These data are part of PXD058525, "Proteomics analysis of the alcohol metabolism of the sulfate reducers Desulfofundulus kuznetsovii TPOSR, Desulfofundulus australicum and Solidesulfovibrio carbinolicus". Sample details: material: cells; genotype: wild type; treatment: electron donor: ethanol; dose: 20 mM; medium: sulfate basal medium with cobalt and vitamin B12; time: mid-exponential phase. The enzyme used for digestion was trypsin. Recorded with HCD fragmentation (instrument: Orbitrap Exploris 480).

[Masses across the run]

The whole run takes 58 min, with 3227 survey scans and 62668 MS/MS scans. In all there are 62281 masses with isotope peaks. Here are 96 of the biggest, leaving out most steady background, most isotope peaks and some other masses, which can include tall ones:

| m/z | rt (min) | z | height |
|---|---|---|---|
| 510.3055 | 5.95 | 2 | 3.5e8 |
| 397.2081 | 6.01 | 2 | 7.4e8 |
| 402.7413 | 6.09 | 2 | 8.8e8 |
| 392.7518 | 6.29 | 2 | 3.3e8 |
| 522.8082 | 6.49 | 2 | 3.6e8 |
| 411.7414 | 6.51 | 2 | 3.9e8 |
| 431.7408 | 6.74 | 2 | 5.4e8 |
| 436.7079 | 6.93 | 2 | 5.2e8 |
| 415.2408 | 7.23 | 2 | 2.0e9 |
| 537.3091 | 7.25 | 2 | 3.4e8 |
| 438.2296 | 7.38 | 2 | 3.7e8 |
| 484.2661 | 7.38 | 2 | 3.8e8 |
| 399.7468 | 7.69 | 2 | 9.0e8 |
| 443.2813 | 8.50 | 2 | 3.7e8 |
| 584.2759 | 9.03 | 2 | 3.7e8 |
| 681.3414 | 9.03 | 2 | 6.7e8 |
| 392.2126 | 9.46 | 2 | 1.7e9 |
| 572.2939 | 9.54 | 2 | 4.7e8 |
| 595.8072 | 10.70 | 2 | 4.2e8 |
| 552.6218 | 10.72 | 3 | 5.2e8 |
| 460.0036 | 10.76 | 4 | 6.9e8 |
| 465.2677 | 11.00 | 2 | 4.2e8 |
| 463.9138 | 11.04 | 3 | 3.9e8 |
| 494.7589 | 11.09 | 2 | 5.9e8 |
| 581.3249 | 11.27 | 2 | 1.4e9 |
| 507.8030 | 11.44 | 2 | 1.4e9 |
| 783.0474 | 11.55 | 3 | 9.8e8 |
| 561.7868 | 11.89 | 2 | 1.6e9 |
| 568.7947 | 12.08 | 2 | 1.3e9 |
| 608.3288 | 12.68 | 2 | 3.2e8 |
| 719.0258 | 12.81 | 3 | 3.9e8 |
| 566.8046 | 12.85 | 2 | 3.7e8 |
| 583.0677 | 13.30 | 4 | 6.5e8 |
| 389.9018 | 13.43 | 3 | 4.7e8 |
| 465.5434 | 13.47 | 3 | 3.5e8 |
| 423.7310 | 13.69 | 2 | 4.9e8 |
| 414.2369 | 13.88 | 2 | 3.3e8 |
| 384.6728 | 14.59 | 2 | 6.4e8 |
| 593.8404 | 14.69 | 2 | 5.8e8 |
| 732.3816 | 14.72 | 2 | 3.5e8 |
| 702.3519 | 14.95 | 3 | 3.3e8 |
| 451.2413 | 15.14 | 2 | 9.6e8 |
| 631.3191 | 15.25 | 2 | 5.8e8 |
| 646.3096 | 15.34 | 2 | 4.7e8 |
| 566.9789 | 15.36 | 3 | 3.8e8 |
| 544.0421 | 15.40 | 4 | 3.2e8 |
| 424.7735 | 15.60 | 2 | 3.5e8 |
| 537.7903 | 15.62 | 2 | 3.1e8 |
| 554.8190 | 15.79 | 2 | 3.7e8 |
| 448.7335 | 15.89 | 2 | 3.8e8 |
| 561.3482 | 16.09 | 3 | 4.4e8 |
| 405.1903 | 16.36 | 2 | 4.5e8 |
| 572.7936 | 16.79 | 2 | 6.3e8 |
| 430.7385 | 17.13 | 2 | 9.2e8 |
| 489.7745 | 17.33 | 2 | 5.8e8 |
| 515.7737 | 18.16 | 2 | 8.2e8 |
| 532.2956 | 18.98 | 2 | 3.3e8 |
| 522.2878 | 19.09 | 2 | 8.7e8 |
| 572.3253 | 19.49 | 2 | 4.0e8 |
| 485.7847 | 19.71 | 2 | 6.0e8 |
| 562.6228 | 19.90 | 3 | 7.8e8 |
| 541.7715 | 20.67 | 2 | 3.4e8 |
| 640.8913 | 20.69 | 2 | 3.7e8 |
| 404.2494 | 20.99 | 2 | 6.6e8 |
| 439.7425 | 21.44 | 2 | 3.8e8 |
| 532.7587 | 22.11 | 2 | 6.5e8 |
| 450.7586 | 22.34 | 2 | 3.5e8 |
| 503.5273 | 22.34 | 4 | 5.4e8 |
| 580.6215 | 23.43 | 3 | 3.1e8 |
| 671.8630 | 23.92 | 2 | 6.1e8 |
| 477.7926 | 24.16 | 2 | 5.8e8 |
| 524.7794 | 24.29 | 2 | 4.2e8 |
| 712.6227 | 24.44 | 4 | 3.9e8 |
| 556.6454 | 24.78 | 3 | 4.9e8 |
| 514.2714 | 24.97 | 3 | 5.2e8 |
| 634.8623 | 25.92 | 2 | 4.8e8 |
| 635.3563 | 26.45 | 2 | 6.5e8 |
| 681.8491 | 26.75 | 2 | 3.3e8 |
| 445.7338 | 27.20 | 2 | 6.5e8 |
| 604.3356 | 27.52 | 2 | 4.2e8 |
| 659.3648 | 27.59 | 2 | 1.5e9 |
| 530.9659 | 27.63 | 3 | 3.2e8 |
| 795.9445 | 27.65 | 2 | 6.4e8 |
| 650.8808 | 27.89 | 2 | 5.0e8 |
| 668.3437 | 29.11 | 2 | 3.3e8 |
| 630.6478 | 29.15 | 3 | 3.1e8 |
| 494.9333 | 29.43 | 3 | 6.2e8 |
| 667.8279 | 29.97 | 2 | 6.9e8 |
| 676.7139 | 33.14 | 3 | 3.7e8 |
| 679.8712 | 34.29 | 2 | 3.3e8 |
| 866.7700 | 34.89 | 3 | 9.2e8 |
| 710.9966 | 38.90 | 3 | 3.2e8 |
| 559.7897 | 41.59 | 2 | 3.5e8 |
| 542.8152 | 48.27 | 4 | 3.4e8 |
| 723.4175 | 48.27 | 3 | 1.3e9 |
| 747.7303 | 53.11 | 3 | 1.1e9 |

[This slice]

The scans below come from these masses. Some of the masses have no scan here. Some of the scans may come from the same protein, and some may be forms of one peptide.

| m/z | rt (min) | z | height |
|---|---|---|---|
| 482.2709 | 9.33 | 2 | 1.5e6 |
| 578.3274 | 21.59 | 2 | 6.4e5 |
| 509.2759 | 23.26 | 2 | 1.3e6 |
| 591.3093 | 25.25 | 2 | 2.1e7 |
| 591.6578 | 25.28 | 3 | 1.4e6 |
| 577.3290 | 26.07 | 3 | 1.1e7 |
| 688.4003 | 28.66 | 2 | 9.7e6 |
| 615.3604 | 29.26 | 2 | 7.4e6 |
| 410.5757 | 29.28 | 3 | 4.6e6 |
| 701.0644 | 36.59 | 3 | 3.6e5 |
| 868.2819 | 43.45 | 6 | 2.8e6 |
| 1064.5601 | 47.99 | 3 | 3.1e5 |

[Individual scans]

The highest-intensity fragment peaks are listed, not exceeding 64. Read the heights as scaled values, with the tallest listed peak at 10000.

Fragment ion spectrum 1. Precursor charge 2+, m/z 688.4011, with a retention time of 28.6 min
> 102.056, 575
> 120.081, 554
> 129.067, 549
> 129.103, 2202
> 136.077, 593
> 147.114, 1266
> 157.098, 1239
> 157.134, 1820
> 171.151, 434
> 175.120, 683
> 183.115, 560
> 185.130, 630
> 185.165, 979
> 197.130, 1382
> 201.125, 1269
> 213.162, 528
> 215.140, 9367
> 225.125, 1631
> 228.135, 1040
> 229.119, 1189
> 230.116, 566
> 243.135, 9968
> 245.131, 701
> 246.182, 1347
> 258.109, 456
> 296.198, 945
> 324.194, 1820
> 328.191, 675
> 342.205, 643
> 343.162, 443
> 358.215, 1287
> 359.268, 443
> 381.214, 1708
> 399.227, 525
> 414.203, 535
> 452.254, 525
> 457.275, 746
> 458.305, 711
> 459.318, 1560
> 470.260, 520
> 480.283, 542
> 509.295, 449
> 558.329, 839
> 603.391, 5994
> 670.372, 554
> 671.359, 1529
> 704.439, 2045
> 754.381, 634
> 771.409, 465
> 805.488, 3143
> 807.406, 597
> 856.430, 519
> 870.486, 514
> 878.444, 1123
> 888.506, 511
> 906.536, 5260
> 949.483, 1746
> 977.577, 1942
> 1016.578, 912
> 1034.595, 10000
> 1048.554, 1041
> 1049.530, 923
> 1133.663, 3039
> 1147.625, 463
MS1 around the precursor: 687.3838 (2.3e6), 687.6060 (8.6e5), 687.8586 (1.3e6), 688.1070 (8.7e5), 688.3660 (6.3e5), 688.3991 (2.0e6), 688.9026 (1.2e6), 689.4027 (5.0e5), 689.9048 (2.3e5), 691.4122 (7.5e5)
Best match: ELVGATTTPFIVK (99%)
Peak annotations: 1034.595 (y10); 243.135 (b2); 215.140 (a2); 603.391 (y5); 906.536 (y8); 805.488 (y7); 1133.663 (y11); 129.103 (y1-H2O); 704.439 (y6); 977.577 (y9); 324.194 (b3-H2O); 381.214 (b4-H2O); 225.125 (b2-H2O); 246.182 (y2); 358.215 (internal-PFI); 147.114 (y1); 157.098 (internal-VG); 228.135 (internal-VGA); 185.165 (internal-LV-CO); 1016.578 (y10-H2O); 558.329 (y11-H2O(2+)); 245.131 (internal-PF); 342.205 (b3); 102.056 (a1); 230.116 (internal-GAT); 120.081 (F immonium); 129.067 (internal-GA); 480.283 (y9-H2O(2+)); 213.162 (internal-LV); 399.227 (b4); 452.254 (b5-H2O); 470.260 (b5); 359.268 (y3)
Likely interfering peptide: EVVVAAQDELFR (2+), giving 175.120 (y1); 229.119 (b2); 328.191 (b3); 807.406 (y6); 878.444 (y7); 949.483 (y8); 1048.554 (y9); 1147.625 (y10)

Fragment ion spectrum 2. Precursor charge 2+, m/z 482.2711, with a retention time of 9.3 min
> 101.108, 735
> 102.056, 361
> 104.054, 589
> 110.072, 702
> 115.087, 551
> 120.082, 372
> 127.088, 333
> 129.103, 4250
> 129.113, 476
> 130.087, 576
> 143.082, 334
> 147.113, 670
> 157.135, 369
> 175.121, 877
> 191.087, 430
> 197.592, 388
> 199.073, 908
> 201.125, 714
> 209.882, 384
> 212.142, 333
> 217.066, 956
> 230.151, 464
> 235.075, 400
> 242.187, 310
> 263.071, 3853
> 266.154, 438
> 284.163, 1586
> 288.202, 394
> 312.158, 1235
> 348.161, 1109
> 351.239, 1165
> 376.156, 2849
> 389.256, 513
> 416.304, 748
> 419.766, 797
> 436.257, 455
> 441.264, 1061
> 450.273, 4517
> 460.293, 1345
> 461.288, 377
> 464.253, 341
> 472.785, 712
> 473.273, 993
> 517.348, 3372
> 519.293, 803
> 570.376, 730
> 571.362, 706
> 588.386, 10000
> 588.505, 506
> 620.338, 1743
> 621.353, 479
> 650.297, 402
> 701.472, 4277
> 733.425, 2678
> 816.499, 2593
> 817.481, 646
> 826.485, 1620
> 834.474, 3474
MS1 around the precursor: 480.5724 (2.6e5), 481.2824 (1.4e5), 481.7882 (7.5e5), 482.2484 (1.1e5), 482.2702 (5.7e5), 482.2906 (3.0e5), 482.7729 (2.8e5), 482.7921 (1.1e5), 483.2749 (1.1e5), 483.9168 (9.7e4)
Best match: M[Oxidation]DIATLRK (99%)
Peak annotations: 588.386 (y5); 450.273 (precursor-CH4SO(2+)); 701.472 (y6); 129.103 (y1-H2O); 263.071 (b2); 517.348 (y4); 376.156 (b3); 816.499 (y7); 312.158 (b3-CH4SO); 351.239 (y6(2+)); 348.161 (a3); 199.073 (b2-CH4SO); 416.304 (y3); 101.108 (K immonium); 570.376 (y5-H2O); 571.362 (y5-NH3); 147.113 (y1); 104.054 (M immonium); 130.087 (y1-NH3); 129.113 (R immonium); 235.075 (a2)
Likely interfering peptide: KTLTSSLGR (2+), giving 175.121 (y1); 230.151 (b2); 519.293 (y5); 620.338 (y6); 733.425 (y7); 834.474 (y8)

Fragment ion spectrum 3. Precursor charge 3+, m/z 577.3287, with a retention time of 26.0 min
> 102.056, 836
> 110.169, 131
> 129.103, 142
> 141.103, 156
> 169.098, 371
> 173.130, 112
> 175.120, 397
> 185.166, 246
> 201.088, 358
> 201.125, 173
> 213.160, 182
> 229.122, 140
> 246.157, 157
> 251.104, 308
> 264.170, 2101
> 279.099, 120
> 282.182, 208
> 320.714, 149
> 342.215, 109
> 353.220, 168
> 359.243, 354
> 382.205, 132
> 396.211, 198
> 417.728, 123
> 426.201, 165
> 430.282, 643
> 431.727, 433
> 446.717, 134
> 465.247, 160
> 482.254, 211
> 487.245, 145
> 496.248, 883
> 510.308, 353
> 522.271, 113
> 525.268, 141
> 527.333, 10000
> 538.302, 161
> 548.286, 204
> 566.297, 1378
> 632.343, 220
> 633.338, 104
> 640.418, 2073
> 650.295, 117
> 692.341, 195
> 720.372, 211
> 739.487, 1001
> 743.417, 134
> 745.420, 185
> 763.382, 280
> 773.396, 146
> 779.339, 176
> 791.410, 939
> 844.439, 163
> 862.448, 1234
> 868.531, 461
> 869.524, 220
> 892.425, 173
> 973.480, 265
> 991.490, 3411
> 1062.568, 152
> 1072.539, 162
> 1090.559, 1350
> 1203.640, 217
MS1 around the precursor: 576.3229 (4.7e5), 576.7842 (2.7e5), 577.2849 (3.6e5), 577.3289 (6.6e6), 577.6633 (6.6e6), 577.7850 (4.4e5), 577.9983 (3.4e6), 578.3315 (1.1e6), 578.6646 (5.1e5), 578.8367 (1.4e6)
Best match: VLDHTPGAAEVLPAIAR (99%)
Peak annotations: 527.333 (y5); 991.490 (b10); 264.170 (y5(2+)); 640.418 (y6); 566.297 (b5); 1090.559 (b11); 862.448 (b9); 739.487 (y7); 791.410 (b8); 496.248 (b10(2+)); 102.056 (E immonium); 430.282 (y4); 868.531 (y8); 431.727 (b9(2+)); 175.120 (y1); 169.098 (internal-PA); 201.088 (internal-AE); 359.243 (y3); 510.308 (y5-NH3); 973.480 (b10-H2O); 185.166 (a2); 1203.640 (b12); 720.372 (b7); 282.182 (internal-LPA); 548.286 (b5-H2O); 396.211 (b8(2+)); 213.160 (b2); 201.125 (internal-LD-CO); 353.220 (internal-PAIA); 426.201 (internal-PGAAE); 844.439 (b9-H2O); 538.302 (a5); 465.247 (b4); 246.157 (y2); 141.103 (internal-PA-CO); 1062.568 (a11); 320.714 (y6(2+)); 773.396 (b8-H2O); 487.245 (b10-H2O(2+)); 525.268 (internal-PGAAEV); 229.122 (internal-LD); 342.215 (y3-NH3)

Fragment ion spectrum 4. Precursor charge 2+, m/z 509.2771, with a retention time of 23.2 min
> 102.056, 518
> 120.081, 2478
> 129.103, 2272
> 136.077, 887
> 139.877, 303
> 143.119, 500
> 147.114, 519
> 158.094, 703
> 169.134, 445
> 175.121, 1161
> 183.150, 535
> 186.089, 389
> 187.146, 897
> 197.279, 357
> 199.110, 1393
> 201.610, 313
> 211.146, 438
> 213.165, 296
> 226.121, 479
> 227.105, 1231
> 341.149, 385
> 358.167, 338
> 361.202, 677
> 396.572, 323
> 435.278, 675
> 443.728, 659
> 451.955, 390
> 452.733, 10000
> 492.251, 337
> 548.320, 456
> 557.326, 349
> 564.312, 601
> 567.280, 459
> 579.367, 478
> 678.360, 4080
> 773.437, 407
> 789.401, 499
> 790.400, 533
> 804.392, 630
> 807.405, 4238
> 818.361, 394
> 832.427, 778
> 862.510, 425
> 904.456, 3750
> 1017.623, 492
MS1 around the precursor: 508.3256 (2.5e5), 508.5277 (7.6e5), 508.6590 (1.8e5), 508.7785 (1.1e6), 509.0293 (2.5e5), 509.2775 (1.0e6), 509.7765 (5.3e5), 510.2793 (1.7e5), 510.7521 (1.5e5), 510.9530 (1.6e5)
Best match: LPENEFIR (99%)
Peak annotations: 452.733 (y7(2+)); 807.405 (y6); 678.360 (y5); 904.456 (y7); 120.081 (F immonium); 199.110 (internal-PE-CO); 227.105 (internal-PE); 175.121 (y1); 158.094 (y1-NH3); 435.278 (y3); 443.728 (y7-H2O(2+)); 564.312 (y4); 183.150 (a2); 102.056 (E immonium); 789.401 (y6-H2O); 211.146 (b2); 341.149 (internal-PEN)

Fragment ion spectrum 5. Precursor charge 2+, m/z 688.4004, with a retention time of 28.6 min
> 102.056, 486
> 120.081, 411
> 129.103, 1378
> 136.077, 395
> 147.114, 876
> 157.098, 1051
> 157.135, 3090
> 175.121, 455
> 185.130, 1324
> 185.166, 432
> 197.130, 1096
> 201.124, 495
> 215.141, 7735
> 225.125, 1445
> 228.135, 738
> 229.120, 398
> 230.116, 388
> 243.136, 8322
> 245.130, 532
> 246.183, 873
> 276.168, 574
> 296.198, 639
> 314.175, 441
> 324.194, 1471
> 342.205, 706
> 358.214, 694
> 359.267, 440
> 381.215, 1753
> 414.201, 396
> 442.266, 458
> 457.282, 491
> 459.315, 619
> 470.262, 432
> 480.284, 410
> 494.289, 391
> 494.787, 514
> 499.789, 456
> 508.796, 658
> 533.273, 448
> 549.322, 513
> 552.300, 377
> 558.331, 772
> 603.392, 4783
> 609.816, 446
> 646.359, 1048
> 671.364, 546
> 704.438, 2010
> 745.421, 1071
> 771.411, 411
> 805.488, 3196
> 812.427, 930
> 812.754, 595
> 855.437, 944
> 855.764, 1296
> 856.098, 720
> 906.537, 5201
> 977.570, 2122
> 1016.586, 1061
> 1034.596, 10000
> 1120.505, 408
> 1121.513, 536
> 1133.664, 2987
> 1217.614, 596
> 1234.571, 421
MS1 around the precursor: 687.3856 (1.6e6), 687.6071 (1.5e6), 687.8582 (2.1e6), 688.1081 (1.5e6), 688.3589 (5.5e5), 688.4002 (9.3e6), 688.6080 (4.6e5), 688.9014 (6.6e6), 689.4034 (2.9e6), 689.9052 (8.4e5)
The same precursor as scan 1 and at about the same time. Shared peaks include that scan's y3, y5, y6, y7, y8, y9, y10 and y11.
Best match: ELVGATTTPFIVK (99%)
Peak annotations: 1034.596 (y10); 243.136 (b2); 215.141 (a2); 906.537 (y8); 603.392 (y5); 805.488 (y7); 1133.664 (y11); 977.570 (y9); 704.438 (y6); 381.215 (b4-H2O); 324.194 (b3-H2O); 225.125 (b2-H2O); 129.103 (y1-H2O); 1016.586 (y10-H2O); 157.098 (internal-VG); 147.114 (y1); 246.183 (y2); 558.331 (y11-H2O(2+)); 228.135 (internal-VGA); 342.205 (b3); 358.214 (internal-PFI); 508.796 (y10-H2O(2+)); 245.130 (internal-PF); 457.282 (internal-PFIV); 102.056 (a1); 442.266 (a5); 359.267 (y3); 470.262 (b5); 120.081 (F immonium); 480.284 (y9-H2O(2+)); 230.116 (internal-GAT)
Likely interfering peptide: AIEYEVERQADILDDGGKVIQETR (4+), giving 175.121 (y1); 185.130 (b2); 276.168 (y2); 314.175 (b3); 533.273 (y4); 646.359 (y5); 745.421 (y6); 1217.614 (y11)

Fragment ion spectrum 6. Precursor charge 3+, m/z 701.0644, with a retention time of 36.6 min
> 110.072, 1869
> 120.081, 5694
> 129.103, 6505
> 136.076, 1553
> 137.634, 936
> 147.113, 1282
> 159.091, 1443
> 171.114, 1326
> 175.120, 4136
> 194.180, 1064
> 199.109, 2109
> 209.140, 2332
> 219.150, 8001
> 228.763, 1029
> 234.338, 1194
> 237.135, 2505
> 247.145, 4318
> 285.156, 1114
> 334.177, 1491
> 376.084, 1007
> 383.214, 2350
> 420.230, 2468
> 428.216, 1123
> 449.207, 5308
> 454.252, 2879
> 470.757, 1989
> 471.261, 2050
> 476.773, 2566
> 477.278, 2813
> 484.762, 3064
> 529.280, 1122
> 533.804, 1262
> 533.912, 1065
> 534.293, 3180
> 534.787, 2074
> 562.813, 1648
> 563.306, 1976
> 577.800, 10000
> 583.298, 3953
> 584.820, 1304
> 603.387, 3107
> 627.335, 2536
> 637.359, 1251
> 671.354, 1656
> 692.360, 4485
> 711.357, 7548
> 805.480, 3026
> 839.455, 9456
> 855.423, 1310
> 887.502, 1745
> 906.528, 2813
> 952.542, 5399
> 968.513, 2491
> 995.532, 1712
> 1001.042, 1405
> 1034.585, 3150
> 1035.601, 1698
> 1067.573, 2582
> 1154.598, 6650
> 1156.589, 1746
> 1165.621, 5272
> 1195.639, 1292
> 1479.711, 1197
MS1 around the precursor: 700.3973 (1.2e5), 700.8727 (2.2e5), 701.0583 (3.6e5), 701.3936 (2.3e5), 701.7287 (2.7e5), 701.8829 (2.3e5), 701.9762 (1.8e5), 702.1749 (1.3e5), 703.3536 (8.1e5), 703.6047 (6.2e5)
Against scan 1, the neutral mass is about 725.38 Da heavier. Recurring here: scan 1's y1, y5, y7, y8 and y10. Moved by the same mass: scan 1's b2 to 968.513 (b8 here), b3 to 1067.573 (b9 here), b5 to 1195.639 (b11 here).
Best match: TPEELRELVGATTTPFIVK (99%)
Peak annotations: 129.103 (y1-H2O); 120.081 (F immonium); 534.293 (b9(2+)); 1034.585 (y10); 603.387 (y5); 484.762 (b8(2+)); 805.480 (y7); 906.528 (y8); 1067.573 (b9); 968.513 (b8); 199.109 (b2); 887.502 (y16(2+)); 171.114 (a2); 855.423 (b7); 1195.639 (b11); 147.113 (y1); 428.216 (b7(2+))

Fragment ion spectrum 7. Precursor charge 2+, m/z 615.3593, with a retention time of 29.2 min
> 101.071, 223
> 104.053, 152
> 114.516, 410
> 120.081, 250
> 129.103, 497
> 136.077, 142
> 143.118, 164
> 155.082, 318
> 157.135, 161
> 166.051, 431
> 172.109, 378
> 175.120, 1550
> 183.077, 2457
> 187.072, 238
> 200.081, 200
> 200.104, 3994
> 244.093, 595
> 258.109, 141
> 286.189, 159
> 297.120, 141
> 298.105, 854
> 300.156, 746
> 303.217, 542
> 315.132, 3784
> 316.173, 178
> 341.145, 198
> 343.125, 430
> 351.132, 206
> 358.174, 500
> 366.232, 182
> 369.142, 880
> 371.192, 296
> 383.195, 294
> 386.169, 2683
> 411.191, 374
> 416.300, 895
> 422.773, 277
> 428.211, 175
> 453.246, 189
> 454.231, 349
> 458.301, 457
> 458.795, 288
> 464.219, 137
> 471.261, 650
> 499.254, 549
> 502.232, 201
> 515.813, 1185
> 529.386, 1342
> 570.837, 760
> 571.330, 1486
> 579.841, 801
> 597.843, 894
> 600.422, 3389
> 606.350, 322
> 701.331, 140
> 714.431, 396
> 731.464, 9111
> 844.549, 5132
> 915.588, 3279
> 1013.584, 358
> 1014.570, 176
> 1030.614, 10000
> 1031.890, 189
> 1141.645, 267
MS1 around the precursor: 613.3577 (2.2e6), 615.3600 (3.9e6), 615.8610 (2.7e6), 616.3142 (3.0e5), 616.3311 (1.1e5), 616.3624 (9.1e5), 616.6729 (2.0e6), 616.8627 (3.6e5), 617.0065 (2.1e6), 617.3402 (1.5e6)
Best match: AQDAIMALLKR (99%)
Peak annotations: 1030.614 (y9); 731.464 (y6); 844.549 (y7); 200.104 (b2); 315.132 (b3); 600.422 (y5); 915.588 (y8); 386.169 (b4); 183.077 (b2-NH3); 175.120 (y1); 571.330 (y10-NH3(2+)); 529.386 (y4); 515.813 (y9(2+)); 416.300 (y3); 369.142 (b4-NH3); 298.105 (b3-NH3); 579.841 (y10(2+)); 570.837 (y10-H2O(2+)); 300.156 (internal-DAI); 471.261 (a5); 244.093 (internal-QD); 499.254 (b5); 303.217 (y2); 358.174 (a4); 458.301 (y8(2+)); 714.431 (y6-NH3); 172.109 (a2); 1013.584 (y9-NH3); 606.350 (precursor-H2O(2+)); 1141.645 (y10-NH3); 187.072 (internal-DA); 101.071 (Q immonium); 366.232 (y6(2+)); 316.173 (internal-AIM); 286.189 (y2-NH3); 104.053 (M immonium); 297.120 (b3-H2O); 701.331 (b7)

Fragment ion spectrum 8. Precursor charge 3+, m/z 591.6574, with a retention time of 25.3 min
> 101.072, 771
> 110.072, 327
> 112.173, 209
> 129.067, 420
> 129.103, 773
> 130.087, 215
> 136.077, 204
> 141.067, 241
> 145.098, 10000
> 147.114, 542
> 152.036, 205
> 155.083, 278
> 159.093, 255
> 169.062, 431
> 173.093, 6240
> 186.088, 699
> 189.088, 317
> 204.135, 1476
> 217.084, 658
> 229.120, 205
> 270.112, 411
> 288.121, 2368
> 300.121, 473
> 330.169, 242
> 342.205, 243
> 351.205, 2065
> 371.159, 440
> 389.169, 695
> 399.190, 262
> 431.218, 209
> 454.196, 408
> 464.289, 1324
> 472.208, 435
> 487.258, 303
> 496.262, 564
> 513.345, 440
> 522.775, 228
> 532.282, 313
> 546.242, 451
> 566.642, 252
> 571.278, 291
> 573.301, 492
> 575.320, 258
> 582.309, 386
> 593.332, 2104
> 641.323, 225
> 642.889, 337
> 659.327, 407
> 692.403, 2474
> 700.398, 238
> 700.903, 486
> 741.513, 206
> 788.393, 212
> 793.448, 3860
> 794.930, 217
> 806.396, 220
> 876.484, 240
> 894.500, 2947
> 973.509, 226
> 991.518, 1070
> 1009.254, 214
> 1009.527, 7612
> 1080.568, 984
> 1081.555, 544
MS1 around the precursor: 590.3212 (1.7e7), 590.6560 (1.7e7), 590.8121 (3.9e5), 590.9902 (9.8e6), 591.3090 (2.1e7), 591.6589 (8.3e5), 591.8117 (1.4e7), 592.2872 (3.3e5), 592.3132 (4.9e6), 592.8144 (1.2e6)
Best match: LHNVKTADTTVELFGK (99%)
Peak annotations: 145.098 (internal-TA-CO); 1009.527 (y9); 173.093 (internal-TA); 793.448 (y7); 894.500 (y8); 692.403 (y6); 288.121 (internal-TAD); 593.332 (y5); 351.205 (y3); 204.135 (y2); 464.289 (y4); 991.518 (y9-H2O); 1080.568 (y10); 129.103 (y1-H2O); 389.169 (internal-TADT); 217.084 (internal-DT); 496.262 (y9-H2O(2+)); 147.114 (y1); 270.112 (internal-TAD-H2O); 582.309 (b11-NH3(2+)); 110.072 (H immonium); 189.088 (internal-DT-CO); 532.282 (b10-H2O(2+)); 155.083 (internal-TA-H2O); 575.320 (y5-H2O); 342.205 (internal-VEL); 330.169 (internal-TVE); 876.484 (y8-H2O); 130.087 (y1-NH3); 431.218 (internal-TTVE); 229.120 (internal-VE)

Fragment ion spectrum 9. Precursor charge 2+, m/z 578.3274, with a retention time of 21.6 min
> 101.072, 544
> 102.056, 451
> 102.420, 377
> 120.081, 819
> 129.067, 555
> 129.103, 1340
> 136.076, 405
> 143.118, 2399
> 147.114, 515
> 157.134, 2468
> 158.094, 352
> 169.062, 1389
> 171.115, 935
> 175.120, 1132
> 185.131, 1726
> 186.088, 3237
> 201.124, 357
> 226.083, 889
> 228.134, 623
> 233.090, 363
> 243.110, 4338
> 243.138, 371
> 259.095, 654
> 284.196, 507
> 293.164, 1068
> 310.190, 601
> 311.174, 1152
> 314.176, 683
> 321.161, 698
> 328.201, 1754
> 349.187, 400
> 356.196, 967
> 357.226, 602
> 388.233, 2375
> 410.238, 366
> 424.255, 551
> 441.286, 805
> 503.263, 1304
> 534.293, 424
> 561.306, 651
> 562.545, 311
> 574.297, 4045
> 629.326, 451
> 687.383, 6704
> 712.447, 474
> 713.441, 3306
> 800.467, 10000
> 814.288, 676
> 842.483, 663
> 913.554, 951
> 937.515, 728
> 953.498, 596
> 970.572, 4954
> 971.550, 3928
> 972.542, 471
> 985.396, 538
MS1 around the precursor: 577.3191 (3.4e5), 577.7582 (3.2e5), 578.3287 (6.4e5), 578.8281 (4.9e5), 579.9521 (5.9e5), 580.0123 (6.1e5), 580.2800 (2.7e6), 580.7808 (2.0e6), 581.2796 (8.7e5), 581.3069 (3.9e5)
Best match: GQGIILADGGVR (90%)
Peak annotations: 800.467 (y8); 687.383 (y7); 970.572 (y10); 243.110 (b3); 574.297 (y6); 186.088 (b2); 157.134 (internal-LA-CO); 143.118 (internal-GI-CO); 388.233 (y4); 328.201 (a4); 185.131 (internal-LA); 169.062 (b2-NH3); 503.263 (y5); 175.120 (y1); 356.196 (b4); 913.554 (y9); 171.115 (internal-GI); 226.083 (b3-NH3); 101.072 (Q immonium); 284.196 (internal-GII); 158.094 (a2)

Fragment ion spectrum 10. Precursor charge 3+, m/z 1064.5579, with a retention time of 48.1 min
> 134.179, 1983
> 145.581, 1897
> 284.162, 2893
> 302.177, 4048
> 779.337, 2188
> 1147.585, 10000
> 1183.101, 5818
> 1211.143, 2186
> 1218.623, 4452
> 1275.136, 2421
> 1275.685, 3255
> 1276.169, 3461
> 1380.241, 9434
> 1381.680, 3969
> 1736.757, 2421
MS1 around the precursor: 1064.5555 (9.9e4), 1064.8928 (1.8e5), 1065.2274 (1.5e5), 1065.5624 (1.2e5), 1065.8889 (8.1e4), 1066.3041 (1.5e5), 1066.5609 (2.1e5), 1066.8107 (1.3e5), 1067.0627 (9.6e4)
Best match: TLSMPILAAPMTGVLYNMGGRLPENEFIR (60%)
Peak annotations: 1147.585 (y20(2+)); 1380.241 (y25(2+)); 1183.101 (y21(2+)); 1218.623 (y22(2+)); 302.177 (b3); 284.162 (b3-H2O)

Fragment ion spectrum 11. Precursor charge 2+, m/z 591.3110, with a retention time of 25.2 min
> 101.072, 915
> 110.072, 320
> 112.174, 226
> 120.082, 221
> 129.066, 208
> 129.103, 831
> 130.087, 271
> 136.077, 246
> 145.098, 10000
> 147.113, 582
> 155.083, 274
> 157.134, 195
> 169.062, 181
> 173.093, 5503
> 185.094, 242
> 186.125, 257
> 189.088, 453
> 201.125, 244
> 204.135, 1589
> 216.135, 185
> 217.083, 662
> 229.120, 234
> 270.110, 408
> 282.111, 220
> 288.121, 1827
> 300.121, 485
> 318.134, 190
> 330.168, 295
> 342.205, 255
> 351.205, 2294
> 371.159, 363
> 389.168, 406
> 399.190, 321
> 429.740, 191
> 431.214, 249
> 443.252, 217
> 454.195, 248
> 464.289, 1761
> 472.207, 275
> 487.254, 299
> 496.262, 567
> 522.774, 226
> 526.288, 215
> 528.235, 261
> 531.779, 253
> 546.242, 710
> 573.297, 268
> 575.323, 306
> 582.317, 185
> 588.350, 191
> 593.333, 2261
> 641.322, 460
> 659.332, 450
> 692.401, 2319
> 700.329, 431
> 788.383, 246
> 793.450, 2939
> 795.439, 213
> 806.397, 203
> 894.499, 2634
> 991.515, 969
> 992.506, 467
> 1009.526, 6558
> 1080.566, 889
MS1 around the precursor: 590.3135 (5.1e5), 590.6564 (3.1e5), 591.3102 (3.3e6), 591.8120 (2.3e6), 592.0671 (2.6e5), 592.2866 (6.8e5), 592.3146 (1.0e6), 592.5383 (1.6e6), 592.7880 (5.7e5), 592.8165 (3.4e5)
Compared with scan 8, the neutral mass is about 591.34 Da lighter. Shared peaks include scan 8's y3, y4, y5, y6, y7, y8, y9 and y10.
Best match: TADTTVELFGK (99%)
Peak annotations: 145.098 (a2); 1009.526 (y9); 173.093 (b2); 793.450 (y7); 894.499 (y8); 692.401 (y6); 351.205 (y3); 593.333 (y5); 288.121 (b3); 464.289 (y4); 204.135 (y2); 991.515 (y9-H2O); 1080.566 (y10); 129.103 (y1-H2O); 217.083 (internal-DT); 147.113 (y1); 496.262 (y9-H2O(2+)); 300.121 (internal-DTT-H2O); 992.506 (y9-NH3); 189.088 (internal-DT-CO); 270.110 (b3-H2O); 389.168 (b4); 371.159 (b4-H2O); 575.323 (y5-H2O); 330.168 (internal-TVE); 472.207 (b5-H2O); 155.083 (b2-H2O); 130.087 (y1-NH3); 186.125 (y2-H2O); 342.205 (internal-VEL); 531.779 (y10-H2O(2+)); 431.214 (internal-TTVE); 201.125 (internal-TV); 229.120 (internal-VE); 120.082 (F immonium); 443.252 (internal-TVEL); 318.134 (internal-DTT)

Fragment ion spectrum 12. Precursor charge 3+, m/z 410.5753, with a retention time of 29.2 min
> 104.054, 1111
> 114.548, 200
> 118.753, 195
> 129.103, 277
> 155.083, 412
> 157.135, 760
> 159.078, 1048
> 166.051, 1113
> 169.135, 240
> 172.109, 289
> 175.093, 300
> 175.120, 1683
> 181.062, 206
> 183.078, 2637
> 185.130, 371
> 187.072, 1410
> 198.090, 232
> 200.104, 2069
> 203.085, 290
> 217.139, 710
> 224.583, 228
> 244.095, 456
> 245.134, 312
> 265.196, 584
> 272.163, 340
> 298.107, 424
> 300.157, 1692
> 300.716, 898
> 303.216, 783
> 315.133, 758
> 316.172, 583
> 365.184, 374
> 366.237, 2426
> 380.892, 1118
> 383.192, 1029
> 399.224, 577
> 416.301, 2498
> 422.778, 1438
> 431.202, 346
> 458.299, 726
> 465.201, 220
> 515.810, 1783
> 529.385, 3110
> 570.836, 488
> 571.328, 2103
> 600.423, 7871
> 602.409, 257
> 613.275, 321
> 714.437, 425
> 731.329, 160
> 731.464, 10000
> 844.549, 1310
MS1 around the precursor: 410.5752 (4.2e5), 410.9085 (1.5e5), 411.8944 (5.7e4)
Same neutral mass as scan 7, in a different charge state and at about the same time. Shared peaks include scan 7's y3, y4, y5, y6, y6(2+), y7, y8(2+) and y9(2+).
Best match: AQDAIMALLKR (99%)
Peak annotations: 731.464 (y6); 600.423 (y5); 529.385 (y4); 183.078 (b2-NH3); 416.301 (y3); 366.237 (y6(2+)); 571.328 (y10-NH3(2+)); 200.104 (b2); 515.810 (y9(2+)); 300.157 (internal-DAI); 175.120 (y1); 422.778 (y7(2+)); 187.072 (internal-DA); 844.549 (y7); 104.054 (M immonium); 159.078 (internal-DA-CO); 300.716 (y5(2+)); 303.216 (y2); 157.135 (internal-AI-CO); 315.133 (b3); 458.299 (y8(2+)); 217.139 (internal-IM-CO); 265.196 (y4(2+)); 316.172 (internal-AIM); 570.836 (y10-H2O(2+)); 244.095 (internal-QD); 714.437 (y6-NH3); 298.107 (b3-NH3); 185.130 (internal-AI); 431.202 (internal-DAIM); 245.134 (internal-IM); 175.093 (internal-MA-CO); 203.085 (internal-MA); 172.109 (a2)

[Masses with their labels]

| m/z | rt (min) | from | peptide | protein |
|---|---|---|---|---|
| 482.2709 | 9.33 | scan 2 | M[Oxidation]DIATLRK | Alpha-hydroxy-acid oxidizing enzyme (A0A4P6HLU6) |
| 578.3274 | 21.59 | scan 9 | GQGIILADGGVR | Alpha-hydroxy-acid oxidizing enzyme (A0A4P6HLU6) |
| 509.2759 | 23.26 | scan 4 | LPENEFIR | Alpha-hydroxy-acid oxidizing enzyme (A0A4P6HLU6) |
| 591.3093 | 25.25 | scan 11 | TADTTVELFGK | Alpha-hydroxy-acid oxidizing enzyme (A0A4P6HLU6) |
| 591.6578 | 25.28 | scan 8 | LHNVKTADTTVELFGK | Alpha-hydroxy-acid oxidizing enzyme (A0A4P6HLU6) |
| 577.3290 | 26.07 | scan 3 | VLDHTPGAAEVLPAIAR | Alpha-hydroxy-acid oxidizing enzyme (A0A4P6HLU6) |
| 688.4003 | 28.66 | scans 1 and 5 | ELVGATTTPFIVK | Alpha-hydroxy-acid oxidizing enzyme (A0A4P6HLU6) |
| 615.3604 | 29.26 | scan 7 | AQDAIMALLKR | Alpha-hydroxy-acid oxidizing enzyme (A0A4P6HLU6) |
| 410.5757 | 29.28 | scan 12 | AQDAIMALLKR | Alpha-hydroxy-acid oxidizing enzyme (A0A4P6HLU6) |
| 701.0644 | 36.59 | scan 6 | TPEELRELVGATTTPFIVK | Alpha-hydroxy-acid oxidizing enzyme (A0A4P6HLU6) |
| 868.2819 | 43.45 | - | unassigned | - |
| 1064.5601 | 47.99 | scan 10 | TLSMPILAAPMTGVLYNMGGRLPENEFIR (uncertain) | Alpha-hydroxy-acid oxidizing enzyme (A0A4P6HLU6), if the peptide is right |

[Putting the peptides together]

- Scans 1, 2, 3, 4, 5, 6, 7, 8, 9, 11 and 12: 9 peptides of Alpha-hydroxy-acid oxidizing enzyme (C3Y92_10185, A0A4P6HLU6, Solidesulfovibrio carbinolicus). These scans cover residues 1-8, 62-77, 99-106, 152-162, 194-212, 240-256 and 260-271 of its 340 residues. Scan 10 may belong here too.